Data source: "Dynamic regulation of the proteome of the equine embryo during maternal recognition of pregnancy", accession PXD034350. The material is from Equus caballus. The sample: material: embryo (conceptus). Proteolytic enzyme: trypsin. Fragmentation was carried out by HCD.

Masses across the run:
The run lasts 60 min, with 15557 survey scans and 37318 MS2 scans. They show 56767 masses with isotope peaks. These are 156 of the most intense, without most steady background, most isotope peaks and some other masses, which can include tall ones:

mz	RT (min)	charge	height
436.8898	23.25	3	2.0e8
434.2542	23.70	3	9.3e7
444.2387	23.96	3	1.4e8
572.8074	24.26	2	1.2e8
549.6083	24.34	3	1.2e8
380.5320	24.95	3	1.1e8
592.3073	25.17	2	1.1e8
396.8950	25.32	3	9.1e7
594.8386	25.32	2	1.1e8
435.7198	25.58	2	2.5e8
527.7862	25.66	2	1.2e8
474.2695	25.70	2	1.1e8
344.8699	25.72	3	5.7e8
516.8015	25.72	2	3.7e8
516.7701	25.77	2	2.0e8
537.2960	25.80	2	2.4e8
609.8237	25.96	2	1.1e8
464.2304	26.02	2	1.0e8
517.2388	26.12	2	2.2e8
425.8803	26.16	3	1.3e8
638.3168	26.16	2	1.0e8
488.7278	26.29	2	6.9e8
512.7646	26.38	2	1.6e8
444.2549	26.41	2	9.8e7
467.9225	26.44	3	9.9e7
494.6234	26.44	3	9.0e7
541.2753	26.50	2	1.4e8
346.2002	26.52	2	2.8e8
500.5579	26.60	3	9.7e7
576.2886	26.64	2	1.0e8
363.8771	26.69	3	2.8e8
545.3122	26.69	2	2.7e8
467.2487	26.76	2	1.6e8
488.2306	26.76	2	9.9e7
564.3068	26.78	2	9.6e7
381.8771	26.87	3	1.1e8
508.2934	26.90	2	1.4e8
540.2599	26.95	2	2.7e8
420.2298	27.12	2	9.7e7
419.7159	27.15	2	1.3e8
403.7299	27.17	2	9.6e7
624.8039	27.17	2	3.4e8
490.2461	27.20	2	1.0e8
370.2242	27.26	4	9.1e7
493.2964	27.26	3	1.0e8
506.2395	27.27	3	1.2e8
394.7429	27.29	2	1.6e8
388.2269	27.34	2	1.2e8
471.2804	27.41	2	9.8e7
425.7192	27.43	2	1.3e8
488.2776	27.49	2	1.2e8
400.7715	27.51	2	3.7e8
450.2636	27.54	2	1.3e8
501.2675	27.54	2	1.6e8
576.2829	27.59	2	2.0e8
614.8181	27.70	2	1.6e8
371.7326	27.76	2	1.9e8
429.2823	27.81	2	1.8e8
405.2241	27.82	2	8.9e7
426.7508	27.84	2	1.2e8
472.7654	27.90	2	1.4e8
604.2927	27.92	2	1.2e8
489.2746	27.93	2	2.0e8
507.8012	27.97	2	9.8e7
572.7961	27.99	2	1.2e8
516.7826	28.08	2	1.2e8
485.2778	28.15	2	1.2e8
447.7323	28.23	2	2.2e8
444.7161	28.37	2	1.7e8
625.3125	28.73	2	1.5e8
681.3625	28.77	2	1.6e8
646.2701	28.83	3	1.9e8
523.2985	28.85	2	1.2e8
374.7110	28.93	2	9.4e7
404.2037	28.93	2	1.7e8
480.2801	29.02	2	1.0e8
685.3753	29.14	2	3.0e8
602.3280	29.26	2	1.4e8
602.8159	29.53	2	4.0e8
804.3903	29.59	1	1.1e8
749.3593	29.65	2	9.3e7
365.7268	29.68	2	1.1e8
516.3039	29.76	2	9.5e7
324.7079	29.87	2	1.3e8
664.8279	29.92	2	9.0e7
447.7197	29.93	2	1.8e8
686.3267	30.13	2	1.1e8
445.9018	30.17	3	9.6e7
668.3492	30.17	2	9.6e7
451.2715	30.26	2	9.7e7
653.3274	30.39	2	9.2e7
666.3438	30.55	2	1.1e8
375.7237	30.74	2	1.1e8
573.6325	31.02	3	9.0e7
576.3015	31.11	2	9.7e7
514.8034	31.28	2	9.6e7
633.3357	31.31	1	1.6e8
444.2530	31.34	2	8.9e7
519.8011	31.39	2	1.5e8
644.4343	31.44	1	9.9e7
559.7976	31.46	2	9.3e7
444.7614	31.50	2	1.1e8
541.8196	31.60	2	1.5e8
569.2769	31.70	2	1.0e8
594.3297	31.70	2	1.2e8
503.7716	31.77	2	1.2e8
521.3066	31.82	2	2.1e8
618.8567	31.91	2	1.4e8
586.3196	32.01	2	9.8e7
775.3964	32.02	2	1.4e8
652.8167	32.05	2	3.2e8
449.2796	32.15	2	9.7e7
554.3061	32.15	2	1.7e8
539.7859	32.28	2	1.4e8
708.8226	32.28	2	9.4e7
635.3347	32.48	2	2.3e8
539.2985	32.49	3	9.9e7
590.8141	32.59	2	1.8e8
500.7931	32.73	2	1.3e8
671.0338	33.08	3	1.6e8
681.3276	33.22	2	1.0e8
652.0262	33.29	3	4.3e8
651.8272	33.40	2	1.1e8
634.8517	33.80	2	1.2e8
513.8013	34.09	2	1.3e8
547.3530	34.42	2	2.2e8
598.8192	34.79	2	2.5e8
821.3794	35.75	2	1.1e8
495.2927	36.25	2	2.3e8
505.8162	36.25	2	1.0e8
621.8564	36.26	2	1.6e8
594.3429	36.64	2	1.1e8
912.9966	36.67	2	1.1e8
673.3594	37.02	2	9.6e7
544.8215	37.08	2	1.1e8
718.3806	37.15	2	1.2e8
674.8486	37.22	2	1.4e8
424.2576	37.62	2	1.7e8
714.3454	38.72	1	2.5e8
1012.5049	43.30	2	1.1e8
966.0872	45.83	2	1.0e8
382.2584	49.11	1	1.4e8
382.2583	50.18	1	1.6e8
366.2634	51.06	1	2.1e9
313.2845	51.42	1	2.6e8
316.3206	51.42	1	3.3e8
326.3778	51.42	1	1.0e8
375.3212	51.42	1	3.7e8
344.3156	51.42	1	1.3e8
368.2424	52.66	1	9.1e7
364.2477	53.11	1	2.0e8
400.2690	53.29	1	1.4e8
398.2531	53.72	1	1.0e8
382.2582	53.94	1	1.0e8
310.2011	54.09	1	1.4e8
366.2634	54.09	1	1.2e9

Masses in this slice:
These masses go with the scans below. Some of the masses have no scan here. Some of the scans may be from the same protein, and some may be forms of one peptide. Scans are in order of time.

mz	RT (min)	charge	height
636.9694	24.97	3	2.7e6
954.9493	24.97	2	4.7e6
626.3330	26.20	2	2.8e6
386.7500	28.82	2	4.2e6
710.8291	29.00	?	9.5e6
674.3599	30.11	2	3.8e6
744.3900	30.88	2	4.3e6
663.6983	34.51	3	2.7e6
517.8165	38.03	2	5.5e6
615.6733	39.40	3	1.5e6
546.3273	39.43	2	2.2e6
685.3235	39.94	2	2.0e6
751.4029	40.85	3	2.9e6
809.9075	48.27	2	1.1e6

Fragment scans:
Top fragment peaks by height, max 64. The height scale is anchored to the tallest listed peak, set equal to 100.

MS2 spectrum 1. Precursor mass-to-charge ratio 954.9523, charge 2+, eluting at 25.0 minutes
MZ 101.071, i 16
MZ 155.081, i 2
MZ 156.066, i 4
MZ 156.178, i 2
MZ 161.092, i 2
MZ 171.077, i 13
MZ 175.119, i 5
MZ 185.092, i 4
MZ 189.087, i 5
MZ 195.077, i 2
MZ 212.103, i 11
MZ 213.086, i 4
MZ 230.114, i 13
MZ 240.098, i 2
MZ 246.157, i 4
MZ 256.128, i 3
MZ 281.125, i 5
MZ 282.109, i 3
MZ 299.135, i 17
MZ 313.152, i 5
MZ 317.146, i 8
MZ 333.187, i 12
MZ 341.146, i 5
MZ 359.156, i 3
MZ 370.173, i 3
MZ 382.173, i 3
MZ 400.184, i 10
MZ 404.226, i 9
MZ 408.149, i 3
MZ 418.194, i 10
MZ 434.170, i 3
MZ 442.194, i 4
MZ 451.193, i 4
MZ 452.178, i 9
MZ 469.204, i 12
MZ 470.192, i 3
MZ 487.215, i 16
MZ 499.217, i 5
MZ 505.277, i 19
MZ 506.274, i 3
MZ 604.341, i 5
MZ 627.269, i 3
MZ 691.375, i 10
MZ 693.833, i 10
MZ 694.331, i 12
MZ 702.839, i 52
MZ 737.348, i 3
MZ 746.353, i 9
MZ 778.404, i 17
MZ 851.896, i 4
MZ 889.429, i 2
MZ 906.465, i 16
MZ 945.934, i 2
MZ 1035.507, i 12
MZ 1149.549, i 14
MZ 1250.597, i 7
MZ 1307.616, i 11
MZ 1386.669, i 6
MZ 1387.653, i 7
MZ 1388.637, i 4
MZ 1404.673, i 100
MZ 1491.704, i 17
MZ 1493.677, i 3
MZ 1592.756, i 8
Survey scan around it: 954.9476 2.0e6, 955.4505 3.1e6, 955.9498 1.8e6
Peptide call: STQTSPGTNEQSSVTASAR (confidence 0.99)
Fragment ions:
101.07: immonium Q
155.08: internal PG
161.09: a2
171.08: b2-H2O
175.12: y1
185.09: internal SP
189.09: b2
212.10: internal TQ-H2O
230.11: internal TQ
246.16: y2
256.13: internal PGT
299.14: b3-H2O
317.15: b3
333.19: y3
370.17: internal PGTN
400.18: b4-H2O
404.23: y4
418.19: b4
487.22: b5-H2O
499.22: internal PGTNE
505.28: y5
604.34: y6
691.38: y7
693.83: y14-H2O^2
694.33: y14-NH3^2
702.84: y14^2
737.35: y15-H2O^2
746.35: y15^2
778.40: y8
851.90: y17-H2O^2
906.47: y9
1035.51: y10
1149.55: y11
1250.60: y12
1307.62: y13
1386.67: y14-H2O
1387.65: y14-NH3
1404.67: y14
1491.70: y15
1592.76: y16

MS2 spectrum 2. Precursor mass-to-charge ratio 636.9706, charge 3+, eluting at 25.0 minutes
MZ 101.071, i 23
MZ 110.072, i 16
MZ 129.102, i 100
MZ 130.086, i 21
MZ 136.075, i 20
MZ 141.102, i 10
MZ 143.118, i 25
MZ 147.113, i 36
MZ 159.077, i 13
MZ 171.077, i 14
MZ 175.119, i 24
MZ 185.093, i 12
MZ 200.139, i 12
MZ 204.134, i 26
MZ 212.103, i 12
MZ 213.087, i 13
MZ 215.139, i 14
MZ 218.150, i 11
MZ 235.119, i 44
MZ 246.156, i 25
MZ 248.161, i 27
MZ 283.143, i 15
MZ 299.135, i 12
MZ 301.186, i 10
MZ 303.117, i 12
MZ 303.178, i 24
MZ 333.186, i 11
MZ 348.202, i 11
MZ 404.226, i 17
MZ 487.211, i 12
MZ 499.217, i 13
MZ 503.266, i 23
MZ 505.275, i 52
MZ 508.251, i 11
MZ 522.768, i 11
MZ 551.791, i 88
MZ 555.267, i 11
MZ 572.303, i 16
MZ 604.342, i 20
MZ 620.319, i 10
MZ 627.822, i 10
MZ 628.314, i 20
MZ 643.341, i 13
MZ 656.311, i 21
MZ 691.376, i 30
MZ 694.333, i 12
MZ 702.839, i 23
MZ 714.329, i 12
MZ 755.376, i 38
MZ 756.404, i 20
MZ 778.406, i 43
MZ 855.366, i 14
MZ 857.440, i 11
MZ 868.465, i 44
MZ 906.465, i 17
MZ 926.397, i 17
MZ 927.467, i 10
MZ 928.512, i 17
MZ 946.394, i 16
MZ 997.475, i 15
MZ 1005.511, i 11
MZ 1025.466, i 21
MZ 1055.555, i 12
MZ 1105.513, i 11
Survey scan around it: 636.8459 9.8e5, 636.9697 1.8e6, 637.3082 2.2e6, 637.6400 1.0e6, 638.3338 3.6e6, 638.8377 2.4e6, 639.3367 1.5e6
The same neutral mass as scan 1, at another charge and at about the same time. The peaks in common include that scan's y3, y4, y5, y6, y7, y8, y9 and y14^2.
Peptide call: STQTSPGTNEQSSVTASAR (confidence 0.99)
Fragment ions:
101.07: immonium Q
171.08: b2-H2O
175.12: y1
246.16: y2
299.14: b3-H2O
333.19: y3
404.23: y4
487.21: b5-H2O
499.22: internal PGTNE
505.28: y5
604.34: y6
691.38: y7
694.33: y14-NH3^2
702.84: y14^2
778.41: y8
906.47: y9

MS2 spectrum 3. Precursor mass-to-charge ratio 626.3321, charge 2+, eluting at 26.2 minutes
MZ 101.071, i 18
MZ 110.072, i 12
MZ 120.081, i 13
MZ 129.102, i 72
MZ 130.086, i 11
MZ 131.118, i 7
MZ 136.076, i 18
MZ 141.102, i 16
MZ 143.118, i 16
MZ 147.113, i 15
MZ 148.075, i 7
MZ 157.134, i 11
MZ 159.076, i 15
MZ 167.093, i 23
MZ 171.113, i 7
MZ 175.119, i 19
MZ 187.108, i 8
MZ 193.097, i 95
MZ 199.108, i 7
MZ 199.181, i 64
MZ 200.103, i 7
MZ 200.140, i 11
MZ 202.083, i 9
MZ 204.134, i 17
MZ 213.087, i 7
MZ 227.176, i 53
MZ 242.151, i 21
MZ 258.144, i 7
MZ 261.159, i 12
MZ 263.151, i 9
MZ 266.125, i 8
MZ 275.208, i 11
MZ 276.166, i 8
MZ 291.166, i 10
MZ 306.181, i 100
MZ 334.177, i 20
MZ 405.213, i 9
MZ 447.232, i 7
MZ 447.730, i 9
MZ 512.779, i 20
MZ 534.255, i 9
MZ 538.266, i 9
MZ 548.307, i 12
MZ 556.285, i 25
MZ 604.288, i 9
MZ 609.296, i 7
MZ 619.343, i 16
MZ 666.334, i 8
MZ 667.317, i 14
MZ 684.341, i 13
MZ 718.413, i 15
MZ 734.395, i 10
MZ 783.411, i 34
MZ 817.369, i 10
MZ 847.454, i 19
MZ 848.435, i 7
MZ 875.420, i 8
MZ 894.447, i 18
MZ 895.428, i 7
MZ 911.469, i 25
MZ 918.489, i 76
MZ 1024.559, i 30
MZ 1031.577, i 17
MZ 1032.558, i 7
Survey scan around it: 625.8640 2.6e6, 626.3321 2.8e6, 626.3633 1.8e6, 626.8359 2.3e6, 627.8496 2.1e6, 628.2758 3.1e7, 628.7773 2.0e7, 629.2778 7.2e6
Peptide call: [+57.0215]-YLAEVASGEKK (confidence 0.85)
Fragment ions:
129.10: y1-H2O
130.09: y1-NH3
136.08: immonium Y
147.11: y1
193.10: a1
258.14: internal VAS
275.21: y2
306.18: a2
334.18: b2
405.21: b3
534.26: b4
548.31: y5
619.34: y6
718.41: y7
847.45: y8
918.49: y9
1031.58: y10

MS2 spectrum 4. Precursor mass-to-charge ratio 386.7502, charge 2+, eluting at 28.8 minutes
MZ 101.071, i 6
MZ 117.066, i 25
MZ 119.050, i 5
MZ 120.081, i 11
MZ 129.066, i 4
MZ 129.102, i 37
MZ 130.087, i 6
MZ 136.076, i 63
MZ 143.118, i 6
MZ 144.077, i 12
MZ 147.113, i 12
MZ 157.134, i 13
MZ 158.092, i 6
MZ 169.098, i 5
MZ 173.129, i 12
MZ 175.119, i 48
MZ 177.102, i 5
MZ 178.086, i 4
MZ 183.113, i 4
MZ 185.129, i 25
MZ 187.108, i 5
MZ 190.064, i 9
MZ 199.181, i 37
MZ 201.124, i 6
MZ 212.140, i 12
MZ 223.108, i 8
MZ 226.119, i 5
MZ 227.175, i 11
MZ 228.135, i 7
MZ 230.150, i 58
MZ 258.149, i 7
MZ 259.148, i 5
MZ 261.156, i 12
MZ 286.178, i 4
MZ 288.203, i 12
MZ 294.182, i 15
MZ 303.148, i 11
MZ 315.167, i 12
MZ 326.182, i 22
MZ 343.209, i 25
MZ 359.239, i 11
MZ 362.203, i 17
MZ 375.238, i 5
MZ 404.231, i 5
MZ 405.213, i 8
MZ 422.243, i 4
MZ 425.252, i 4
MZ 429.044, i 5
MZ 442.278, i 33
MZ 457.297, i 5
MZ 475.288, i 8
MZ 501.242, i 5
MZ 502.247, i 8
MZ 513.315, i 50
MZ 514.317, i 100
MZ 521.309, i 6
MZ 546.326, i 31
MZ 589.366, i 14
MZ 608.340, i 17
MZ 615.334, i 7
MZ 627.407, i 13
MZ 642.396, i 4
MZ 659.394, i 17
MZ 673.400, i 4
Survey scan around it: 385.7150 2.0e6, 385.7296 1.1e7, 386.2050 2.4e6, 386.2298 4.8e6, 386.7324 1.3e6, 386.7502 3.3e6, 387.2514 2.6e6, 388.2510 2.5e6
Peptide call: ILALTNK (confidence 0.80)
Fragment ions:
129.10: y1-H2O
130.09: y1-NH3
147.11: y1
199.18: a2
227.18: b2
261.16: y2
362.20: y3
475.29: y4
546.33: y5

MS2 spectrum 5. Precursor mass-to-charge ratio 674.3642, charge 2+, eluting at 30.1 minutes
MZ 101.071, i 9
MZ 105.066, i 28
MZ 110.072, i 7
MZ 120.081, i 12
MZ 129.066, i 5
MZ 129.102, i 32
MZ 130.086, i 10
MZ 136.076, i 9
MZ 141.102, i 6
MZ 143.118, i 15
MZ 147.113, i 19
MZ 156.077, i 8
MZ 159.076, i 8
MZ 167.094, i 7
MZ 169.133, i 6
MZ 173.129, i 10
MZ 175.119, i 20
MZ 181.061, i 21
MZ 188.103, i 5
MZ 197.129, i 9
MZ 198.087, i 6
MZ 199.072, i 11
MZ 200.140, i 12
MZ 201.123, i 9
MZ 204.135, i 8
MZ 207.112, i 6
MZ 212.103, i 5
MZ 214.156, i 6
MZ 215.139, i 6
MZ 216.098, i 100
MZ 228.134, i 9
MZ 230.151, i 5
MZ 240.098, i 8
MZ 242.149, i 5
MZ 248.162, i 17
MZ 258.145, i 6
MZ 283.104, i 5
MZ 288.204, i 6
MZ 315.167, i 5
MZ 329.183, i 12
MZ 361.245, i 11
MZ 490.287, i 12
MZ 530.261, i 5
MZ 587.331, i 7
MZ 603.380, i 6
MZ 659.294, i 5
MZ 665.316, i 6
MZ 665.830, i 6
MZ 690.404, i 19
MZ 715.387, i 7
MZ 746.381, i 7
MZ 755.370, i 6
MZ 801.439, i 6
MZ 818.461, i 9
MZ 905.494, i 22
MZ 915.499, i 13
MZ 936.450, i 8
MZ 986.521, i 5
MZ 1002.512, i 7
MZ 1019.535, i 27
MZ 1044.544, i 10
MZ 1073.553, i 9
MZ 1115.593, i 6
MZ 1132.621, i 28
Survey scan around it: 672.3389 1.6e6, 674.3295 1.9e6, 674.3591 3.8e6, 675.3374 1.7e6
Peptide call: SQLNSQSLEITK (confidence 0.90)
Fragment ions:
101.07: immonium Q
129.10: y1-H2O
130.09: y1-NH3
147.11: y1
173.13: internal SL-CO
188.10: a2
197.13: internal IT-H2O
198.09: b2-H2O
199.07: b2-NH3
200.14: internal LN-CO
201.12: internal SL
214.16: internal QL-CO
215.14: internal IT
216.10: b2
228.13: internal LN
230.15: y2-H2O
242.15: internal QL
248.16: y2
315.17: internal LNS
329.18: b3
361.25: y3
490.29: y4
530.26: b5
690.40: y6
801.44: y7-NH3
818.46: y7
905.49: y8
1002.51: y9-NH3
1019.54: y9
1115.59: y10-NH3
1132.62: y10

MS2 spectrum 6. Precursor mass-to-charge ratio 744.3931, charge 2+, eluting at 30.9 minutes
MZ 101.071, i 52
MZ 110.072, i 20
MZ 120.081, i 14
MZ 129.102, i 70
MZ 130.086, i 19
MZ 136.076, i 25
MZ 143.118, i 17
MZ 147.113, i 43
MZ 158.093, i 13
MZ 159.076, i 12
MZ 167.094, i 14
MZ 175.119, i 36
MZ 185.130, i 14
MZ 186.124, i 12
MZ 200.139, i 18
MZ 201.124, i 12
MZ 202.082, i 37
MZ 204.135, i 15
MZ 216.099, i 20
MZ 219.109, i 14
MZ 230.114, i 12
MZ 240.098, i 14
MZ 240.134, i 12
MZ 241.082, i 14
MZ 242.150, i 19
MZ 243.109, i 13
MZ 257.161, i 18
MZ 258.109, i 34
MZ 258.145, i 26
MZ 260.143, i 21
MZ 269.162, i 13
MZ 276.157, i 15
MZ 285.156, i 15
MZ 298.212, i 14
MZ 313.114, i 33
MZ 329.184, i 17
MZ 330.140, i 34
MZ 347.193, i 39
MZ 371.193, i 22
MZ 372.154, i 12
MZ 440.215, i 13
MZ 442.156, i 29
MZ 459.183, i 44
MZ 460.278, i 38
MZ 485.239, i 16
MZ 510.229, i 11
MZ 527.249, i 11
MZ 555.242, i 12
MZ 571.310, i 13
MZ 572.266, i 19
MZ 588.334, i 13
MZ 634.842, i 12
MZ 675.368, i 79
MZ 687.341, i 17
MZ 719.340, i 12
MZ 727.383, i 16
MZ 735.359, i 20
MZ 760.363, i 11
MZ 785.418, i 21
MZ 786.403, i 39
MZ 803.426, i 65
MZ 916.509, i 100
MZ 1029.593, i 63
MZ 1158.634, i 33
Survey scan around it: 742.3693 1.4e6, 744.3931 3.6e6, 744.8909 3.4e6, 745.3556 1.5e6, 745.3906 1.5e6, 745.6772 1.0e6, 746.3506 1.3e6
Peptide call: SNQELLQSQLAEK (confidence 0.90)
Fragment ions:
101.07: immonium Q
129.10: y1-H2O
130.09: y1-NH3
147.11: y1
185.13: internal LA
202.08: b2
216.10: internal QS
230.11: internal QE-CO
240.10: internal QE-H2O
242.15: internal LQ
243.11: internal NQ
258.11: internal QE
258.15: y2-H2O
276.16: y2
313.11: b3-NH3
329.18: y3-H2O
330.14: b3
347.19: y3
371.19: internal QEL
372.15: internal NQE
442.16: b4-NH3
459.18: b4
460.28: y4
485.24: internal NQEL
555.24: b5-NH3
571.31: y5-NH3
572.27: b5
588.33: y5
634.84: y11-H2O^2
675.37: y6
785.42: y7-H2O
786.40: y7-NH3
803.43: y7
916.51: y8
1029.59: y9
1158.63: y10

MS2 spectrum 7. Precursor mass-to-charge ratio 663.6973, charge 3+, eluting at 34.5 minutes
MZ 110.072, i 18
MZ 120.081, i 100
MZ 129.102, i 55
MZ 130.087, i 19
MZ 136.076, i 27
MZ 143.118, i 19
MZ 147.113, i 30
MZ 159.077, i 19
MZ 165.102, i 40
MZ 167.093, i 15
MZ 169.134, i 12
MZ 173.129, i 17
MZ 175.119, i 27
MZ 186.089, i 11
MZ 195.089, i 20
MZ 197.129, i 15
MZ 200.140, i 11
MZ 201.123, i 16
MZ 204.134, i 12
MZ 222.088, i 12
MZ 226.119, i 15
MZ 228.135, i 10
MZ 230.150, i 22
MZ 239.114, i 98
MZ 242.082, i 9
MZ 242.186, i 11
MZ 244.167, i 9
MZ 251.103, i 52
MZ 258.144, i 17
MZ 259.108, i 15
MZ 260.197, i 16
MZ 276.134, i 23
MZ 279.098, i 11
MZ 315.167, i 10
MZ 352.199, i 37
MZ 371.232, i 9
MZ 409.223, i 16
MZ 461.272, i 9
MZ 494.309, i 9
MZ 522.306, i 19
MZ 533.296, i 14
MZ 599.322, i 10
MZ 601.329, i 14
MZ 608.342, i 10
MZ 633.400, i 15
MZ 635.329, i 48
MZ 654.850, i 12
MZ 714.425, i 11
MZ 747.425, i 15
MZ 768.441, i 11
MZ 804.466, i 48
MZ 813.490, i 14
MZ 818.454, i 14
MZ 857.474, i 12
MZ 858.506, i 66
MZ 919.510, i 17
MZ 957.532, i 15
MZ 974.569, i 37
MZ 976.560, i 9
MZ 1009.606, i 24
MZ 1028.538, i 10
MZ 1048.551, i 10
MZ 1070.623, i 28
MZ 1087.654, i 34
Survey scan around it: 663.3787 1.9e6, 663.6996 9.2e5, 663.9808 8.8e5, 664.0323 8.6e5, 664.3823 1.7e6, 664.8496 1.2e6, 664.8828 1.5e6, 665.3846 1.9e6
Peptide call: FQSLNADINKPGAPYILK (confidence 0.90)
Fragment ions:
120.08: immonium F
129.10: y1-H2O
130.09: y1-NH3
136.08: immonium Y
147.11: y1
226.12: internal PGA
242.19: y2-H2O
259.11: b2-NH3
260.20: y2
276.13: b2
315.17: internal SLN
599.32: internal PGAPYI
633.40: y5
857.47: y16^2
858.51: y8

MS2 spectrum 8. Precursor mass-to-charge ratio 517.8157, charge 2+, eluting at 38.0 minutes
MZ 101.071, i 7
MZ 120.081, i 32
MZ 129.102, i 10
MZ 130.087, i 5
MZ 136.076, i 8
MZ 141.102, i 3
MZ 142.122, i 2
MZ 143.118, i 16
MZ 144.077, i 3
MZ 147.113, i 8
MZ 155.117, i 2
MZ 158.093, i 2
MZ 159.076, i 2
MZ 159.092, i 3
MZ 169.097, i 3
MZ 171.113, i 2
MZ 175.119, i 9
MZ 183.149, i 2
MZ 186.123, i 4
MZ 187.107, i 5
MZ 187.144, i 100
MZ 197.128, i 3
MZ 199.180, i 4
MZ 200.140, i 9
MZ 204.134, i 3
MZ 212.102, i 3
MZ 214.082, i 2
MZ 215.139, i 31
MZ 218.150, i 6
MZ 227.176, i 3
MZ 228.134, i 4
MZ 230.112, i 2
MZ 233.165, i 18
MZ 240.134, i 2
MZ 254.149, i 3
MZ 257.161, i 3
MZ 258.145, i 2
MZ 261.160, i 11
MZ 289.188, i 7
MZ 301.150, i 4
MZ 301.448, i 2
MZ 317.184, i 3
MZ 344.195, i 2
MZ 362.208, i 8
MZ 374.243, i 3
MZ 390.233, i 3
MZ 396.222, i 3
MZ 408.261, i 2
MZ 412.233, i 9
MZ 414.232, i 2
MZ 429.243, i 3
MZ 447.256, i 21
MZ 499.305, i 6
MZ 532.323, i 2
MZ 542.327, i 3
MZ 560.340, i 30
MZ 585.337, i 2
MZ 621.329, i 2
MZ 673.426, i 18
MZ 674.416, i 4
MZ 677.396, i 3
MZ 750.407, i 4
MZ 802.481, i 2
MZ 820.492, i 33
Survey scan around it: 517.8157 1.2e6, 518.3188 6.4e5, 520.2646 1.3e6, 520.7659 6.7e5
Peptide call: TLFLLGTAAK (confidence 0.99)
Fragment ions:
120.08: immonium F
129.10: y1-H2O
130.09: y1-NH3
143.12: internal LG-CO
147.11: y1
159.08: internal GT
171.11: internal LG
187.14: a2
197.13: b2-H2O
199.18: internal LL-CO
200.14: y2-H2O
212.10: internal GTA-H2O
215.14: b2
218.15: y2
227.18: internal LL
230.11: internal GTA
233.17: internal LF-CO
261.16: internal LF
289.19: y3
301.15: internal GTAA
344.20: b3-H2O
362.21: b3
374.24: internal LFL
390.23: y4
429.24: y5-H2O
447.26: y5
542.33: y6-H2O
560.34: y6
673.43: y7
802.48: y8-H2O
820.49: y8

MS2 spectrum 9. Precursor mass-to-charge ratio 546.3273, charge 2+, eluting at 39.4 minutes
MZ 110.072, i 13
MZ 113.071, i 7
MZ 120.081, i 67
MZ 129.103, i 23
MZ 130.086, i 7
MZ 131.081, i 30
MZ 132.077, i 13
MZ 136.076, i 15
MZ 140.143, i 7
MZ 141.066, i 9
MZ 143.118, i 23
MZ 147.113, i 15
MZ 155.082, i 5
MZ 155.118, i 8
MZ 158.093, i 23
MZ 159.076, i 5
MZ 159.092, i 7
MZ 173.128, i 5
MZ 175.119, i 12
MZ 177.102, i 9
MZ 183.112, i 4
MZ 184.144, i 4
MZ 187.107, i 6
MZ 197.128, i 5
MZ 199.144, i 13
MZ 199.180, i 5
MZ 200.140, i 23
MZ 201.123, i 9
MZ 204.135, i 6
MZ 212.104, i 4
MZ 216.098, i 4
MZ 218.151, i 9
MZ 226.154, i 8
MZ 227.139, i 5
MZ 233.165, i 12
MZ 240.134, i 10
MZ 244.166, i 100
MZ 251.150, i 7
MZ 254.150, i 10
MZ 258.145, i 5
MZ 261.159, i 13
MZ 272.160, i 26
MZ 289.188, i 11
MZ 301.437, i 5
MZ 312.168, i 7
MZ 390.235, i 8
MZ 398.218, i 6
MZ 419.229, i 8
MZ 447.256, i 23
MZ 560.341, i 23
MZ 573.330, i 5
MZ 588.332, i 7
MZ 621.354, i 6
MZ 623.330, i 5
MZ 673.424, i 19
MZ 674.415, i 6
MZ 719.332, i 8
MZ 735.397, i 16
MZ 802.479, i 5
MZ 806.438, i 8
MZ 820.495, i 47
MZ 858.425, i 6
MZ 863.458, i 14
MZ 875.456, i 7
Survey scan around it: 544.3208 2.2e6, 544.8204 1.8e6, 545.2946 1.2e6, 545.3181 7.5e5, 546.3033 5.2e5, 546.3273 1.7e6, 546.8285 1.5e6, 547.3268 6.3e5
Against scan 8, the neutral mass is about 57.02 Da heavier. The peaks in common include scan 8's y1, y2, y3, y4, y5, y6, y7 and y8. Moved by the same mass: that scan's b2 to 272.16, b3 to 419.23.
Peptide call: [+57.0215]-TLFLLGTAAK (confidence 0.85)
Fragment ions:
120.08: immonium F
129.10: y1-H2O
130.09: y1-NH3
131.08: a1
147.11: y1
159.08: b1
200.14: y2-H2O
201.12: y2-NH3
218.15: y2
233.17: internal LF-CO
244.17: a2
254.15: b2-H2O
261.16: internal LF
272.16: b2
289.19: y3
390.24: y4
419.23: b3
447.26: y5
560.34: y6
673.42: y7
802.48: y8-H2O
820.50: y8

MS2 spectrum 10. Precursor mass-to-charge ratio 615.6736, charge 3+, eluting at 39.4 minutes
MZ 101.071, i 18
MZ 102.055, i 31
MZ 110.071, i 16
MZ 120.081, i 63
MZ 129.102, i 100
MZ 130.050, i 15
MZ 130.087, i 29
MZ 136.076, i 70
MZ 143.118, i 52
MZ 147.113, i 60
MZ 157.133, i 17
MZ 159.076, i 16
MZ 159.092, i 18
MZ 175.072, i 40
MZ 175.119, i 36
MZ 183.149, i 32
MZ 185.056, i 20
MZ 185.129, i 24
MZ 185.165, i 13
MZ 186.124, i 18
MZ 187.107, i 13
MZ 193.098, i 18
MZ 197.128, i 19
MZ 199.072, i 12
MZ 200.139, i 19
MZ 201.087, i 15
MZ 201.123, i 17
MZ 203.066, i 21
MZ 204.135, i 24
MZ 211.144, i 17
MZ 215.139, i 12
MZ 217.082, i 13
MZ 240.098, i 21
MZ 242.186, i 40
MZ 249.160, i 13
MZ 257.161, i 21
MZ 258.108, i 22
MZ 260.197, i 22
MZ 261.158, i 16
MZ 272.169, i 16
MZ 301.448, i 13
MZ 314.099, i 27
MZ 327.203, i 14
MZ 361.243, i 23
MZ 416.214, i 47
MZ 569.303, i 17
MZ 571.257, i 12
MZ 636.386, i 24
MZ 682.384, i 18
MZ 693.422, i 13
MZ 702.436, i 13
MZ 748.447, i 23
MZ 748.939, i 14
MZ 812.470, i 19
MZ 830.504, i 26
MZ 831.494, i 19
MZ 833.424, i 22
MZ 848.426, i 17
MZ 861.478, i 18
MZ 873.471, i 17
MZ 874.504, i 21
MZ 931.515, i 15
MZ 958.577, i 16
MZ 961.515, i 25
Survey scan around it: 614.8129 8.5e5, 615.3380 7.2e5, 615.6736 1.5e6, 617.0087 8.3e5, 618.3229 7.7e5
Peptide call: DSEQIAELKQELVTLK at M+1 (confidence 0.99)
Fragment ions:
101.07: immonium Q
102.06: immonium E
129.10: y1-H2O
130.09: y1-NH3
147.11: y1
175.07: a2
185.06: b2-H2O
203.07: b2
242.19: y2-H2O
260.20: y2
314.10: b3-H2O
361.24: y3
636.39: y11^2
702.44: y6
748.45: y13-NH3^2
812.47: y14-H2O^2
830.50: y7
958.58: y8

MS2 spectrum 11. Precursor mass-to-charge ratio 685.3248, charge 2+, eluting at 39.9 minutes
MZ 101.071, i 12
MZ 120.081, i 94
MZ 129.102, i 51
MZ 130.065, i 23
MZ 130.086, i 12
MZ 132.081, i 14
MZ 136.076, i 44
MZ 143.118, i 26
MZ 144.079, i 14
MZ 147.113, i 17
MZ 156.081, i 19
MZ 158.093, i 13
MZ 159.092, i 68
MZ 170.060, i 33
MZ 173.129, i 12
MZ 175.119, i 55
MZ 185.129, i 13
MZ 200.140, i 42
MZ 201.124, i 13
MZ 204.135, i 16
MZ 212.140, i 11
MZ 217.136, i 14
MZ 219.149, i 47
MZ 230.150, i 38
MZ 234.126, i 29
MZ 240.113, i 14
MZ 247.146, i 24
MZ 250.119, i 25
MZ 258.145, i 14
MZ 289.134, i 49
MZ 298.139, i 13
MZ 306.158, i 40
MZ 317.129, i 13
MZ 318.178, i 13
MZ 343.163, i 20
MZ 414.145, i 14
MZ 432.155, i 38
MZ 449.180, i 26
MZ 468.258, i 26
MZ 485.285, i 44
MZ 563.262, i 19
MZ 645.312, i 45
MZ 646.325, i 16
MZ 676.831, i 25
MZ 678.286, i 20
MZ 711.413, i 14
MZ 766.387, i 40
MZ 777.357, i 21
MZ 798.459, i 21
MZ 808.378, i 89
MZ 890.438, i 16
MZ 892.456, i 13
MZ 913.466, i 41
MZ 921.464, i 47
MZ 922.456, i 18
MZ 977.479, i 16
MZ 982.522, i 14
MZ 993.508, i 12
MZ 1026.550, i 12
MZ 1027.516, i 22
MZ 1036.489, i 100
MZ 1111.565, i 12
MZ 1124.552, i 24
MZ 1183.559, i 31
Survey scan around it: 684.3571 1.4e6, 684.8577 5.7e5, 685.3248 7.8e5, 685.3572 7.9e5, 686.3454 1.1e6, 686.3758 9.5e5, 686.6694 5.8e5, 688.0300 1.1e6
Peptide call: WFDIYC[+57.0215]PNVR (confidence 0.99)
Fragment ions:
120.08: immonium F
136.08: immonium Y
158.09: y1-NH3
159.09: immonium W
175.12: y1
306.16: a2
449.18: b3
468.26: y4-NH3
485.29: y4
645.31: y5
808.38: y6
921.46: y7
1036.49: y8
1183.56: y9

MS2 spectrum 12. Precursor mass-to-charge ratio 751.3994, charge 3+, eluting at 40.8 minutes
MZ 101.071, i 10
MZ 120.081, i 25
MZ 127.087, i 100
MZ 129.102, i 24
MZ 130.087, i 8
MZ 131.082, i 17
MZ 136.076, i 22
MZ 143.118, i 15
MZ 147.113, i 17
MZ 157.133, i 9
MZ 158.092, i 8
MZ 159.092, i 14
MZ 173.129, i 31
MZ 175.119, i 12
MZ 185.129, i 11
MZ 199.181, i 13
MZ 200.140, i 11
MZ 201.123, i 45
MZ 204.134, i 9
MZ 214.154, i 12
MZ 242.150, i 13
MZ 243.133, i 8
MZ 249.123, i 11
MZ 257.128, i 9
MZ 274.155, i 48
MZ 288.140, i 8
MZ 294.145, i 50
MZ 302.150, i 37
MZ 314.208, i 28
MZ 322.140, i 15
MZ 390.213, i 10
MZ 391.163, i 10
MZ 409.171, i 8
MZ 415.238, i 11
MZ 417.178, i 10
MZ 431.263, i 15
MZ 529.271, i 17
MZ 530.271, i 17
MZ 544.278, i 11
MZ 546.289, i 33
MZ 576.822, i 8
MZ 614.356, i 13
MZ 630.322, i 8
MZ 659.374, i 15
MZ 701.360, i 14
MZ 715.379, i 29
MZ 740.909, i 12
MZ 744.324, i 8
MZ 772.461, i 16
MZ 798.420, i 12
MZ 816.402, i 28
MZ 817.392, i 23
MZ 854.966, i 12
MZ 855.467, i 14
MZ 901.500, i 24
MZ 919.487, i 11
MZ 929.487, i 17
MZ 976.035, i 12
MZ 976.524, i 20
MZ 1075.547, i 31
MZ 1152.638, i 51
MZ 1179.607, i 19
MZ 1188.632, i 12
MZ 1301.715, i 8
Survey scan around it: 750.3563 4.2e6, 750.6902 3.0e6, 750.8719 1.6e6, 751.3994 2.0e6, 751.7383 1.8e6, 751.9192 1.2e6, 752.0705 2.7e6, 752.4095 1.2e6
Peptide call: [+57.0215]-PFLELDTNLPADRVPAGLEK (confidence 0.35)
Fragment ions:
120.08: immonium F
127.09: a1
129.10: y1-H2O
130.09: y1-NH3
147.11: y1
242.15: internal AGL
274.16: a2
302.15: b2
415.24: b3
544.28: b4
576.82: y11^2
614.36: y6
740.91: y14^2
798.42: y15^2
854.97: y16^2
855.47: y16^2 iso1
919.49: y17^2
976.04: y18^2
1152.64: y11
1179.61: b10-H2O

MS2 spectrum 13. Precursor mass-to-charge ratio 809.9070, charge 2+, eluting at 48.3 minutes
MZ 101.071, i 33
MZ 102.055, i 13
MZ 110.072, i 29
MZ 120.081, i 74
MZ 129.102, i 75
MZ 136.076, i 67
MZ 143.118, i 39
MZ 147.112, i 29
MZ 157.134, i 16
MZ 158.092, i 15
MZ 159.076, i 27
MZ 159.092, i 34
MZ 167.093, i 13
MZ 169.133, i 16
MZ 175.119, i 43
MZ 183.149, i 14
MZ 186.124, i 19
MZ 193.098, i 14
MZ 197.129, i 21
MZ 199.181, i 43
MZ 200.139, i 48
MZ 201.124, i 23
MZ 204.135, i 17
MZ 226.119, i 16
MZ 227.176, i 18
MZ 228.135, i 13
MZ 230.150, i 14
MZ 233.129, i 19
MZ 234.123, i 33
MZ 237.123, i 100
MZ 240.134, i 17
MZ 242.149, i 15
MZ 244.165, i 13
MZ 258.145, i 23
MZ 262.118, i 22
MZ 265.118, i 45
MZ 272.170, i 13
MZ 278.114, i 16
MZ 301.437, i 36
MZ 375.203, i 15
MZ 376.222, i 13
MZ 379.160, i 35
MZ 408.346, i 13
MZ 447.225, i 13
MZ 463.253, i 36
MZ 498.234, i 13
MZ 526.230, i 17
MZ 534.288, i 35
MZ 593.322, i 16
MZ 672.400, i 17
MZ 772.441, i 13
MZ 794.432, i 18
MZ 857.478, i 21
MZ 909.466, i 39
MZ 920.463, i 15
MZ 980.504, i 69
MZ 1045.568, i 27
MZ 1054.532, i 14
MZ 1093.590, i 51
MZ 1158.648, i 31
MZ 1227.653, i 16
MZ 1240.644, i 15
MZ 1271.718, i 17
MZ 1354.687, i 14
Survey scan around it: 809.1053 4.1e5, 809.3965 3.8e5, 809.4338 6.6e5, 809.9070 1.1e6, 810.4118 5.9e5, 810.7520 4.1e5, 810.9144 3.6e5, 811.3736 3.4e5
Peptide call: TYNFLADFLASTQK (confidence 0.99)
Fragment ions:
101.07: immonium Q
120.08: immonium F
129.10: y1-H2O
136.08: immonium Y
147.11: y1
237.12: a2
258.15: y2-NH3
265.12: b2
375.20: internal NFL
376.22: y3
379.16: b3
447.23: internal FLAD
463.25: y4
498.23: a4
526.23: b4
534.29: y5
794.43: y7
909.47: y8
980.50: y9
1093.59: y10
1240.64: y11
1354.69: y12
Apparently also in the isolation window: LLQYADALEHLLSTGQGVVLER [z=3] - y1 175.12, b2 227.18, y6 672.40, y8 857.48, y10 1045.57, y11 1158.65

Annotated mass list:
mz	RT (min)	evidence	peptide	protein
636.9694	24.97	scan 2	STQTSPGTNEQSSVTASAR	USO1
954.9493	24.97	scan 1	STQTSPGTNEQSSVTASAR	USO1
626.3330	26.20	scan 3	[+57.0215]-YLAEVASGEKK	14-3-3 protein eta-like protein (K9KAK3)
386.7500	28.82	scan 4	ILALTNK (uncertain)	USO1, if the peptide is right
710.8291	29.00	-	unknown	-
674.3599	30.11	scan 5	SQLNSQSLEITK	USO1
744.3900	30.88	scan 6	SNQELLQSQLAEK	USO1
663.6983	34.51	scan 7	FQSLNADINKPGAPYILK	SERPINB1
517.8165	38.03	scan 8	TLFLLGTAAK	B3GNT7
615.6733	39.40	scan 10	DSEQIAELKQELVTLK at M+1	USO1
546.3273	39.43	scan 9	[+57.0215]-TLFLLGTAAK	B3GNT7
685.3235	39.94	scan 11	WFDIYC[+57.0215]PNVR	B3GNT7
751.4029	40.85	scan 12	[+57.0215]-PFLELDTNLPADRVPAGLEK (only a guess)	DDT, if the peptide is right
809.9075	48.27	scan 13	TYNFLADFLASTQK	SERPINB1

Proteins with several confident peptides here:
- Scans 1, 2, 5, 6 and 10: 4 peptides of General vesicular transport factor p115 (USO1, A0A3Q2HND6). These scans cover residues 755-767 and 776-822 of its 974 residues. Scan 4 may belong here too.
- Scans 7 and 13: 2 peptides of Leukocyte elastase inhibitor (SERPINB1, P05619). These scans cover residues 70-87 and 97-110 of its 379 residues.
- Scans 8, 9 and 11: 2 peptides of UDP-GlcNAc:betaGal beta-1,3-N-acetylglucosaminyltransferase 7 (B3GNT7, A0A9L0TIB7). These scans cover residues 285-294 and 337-346 of its 513 residues.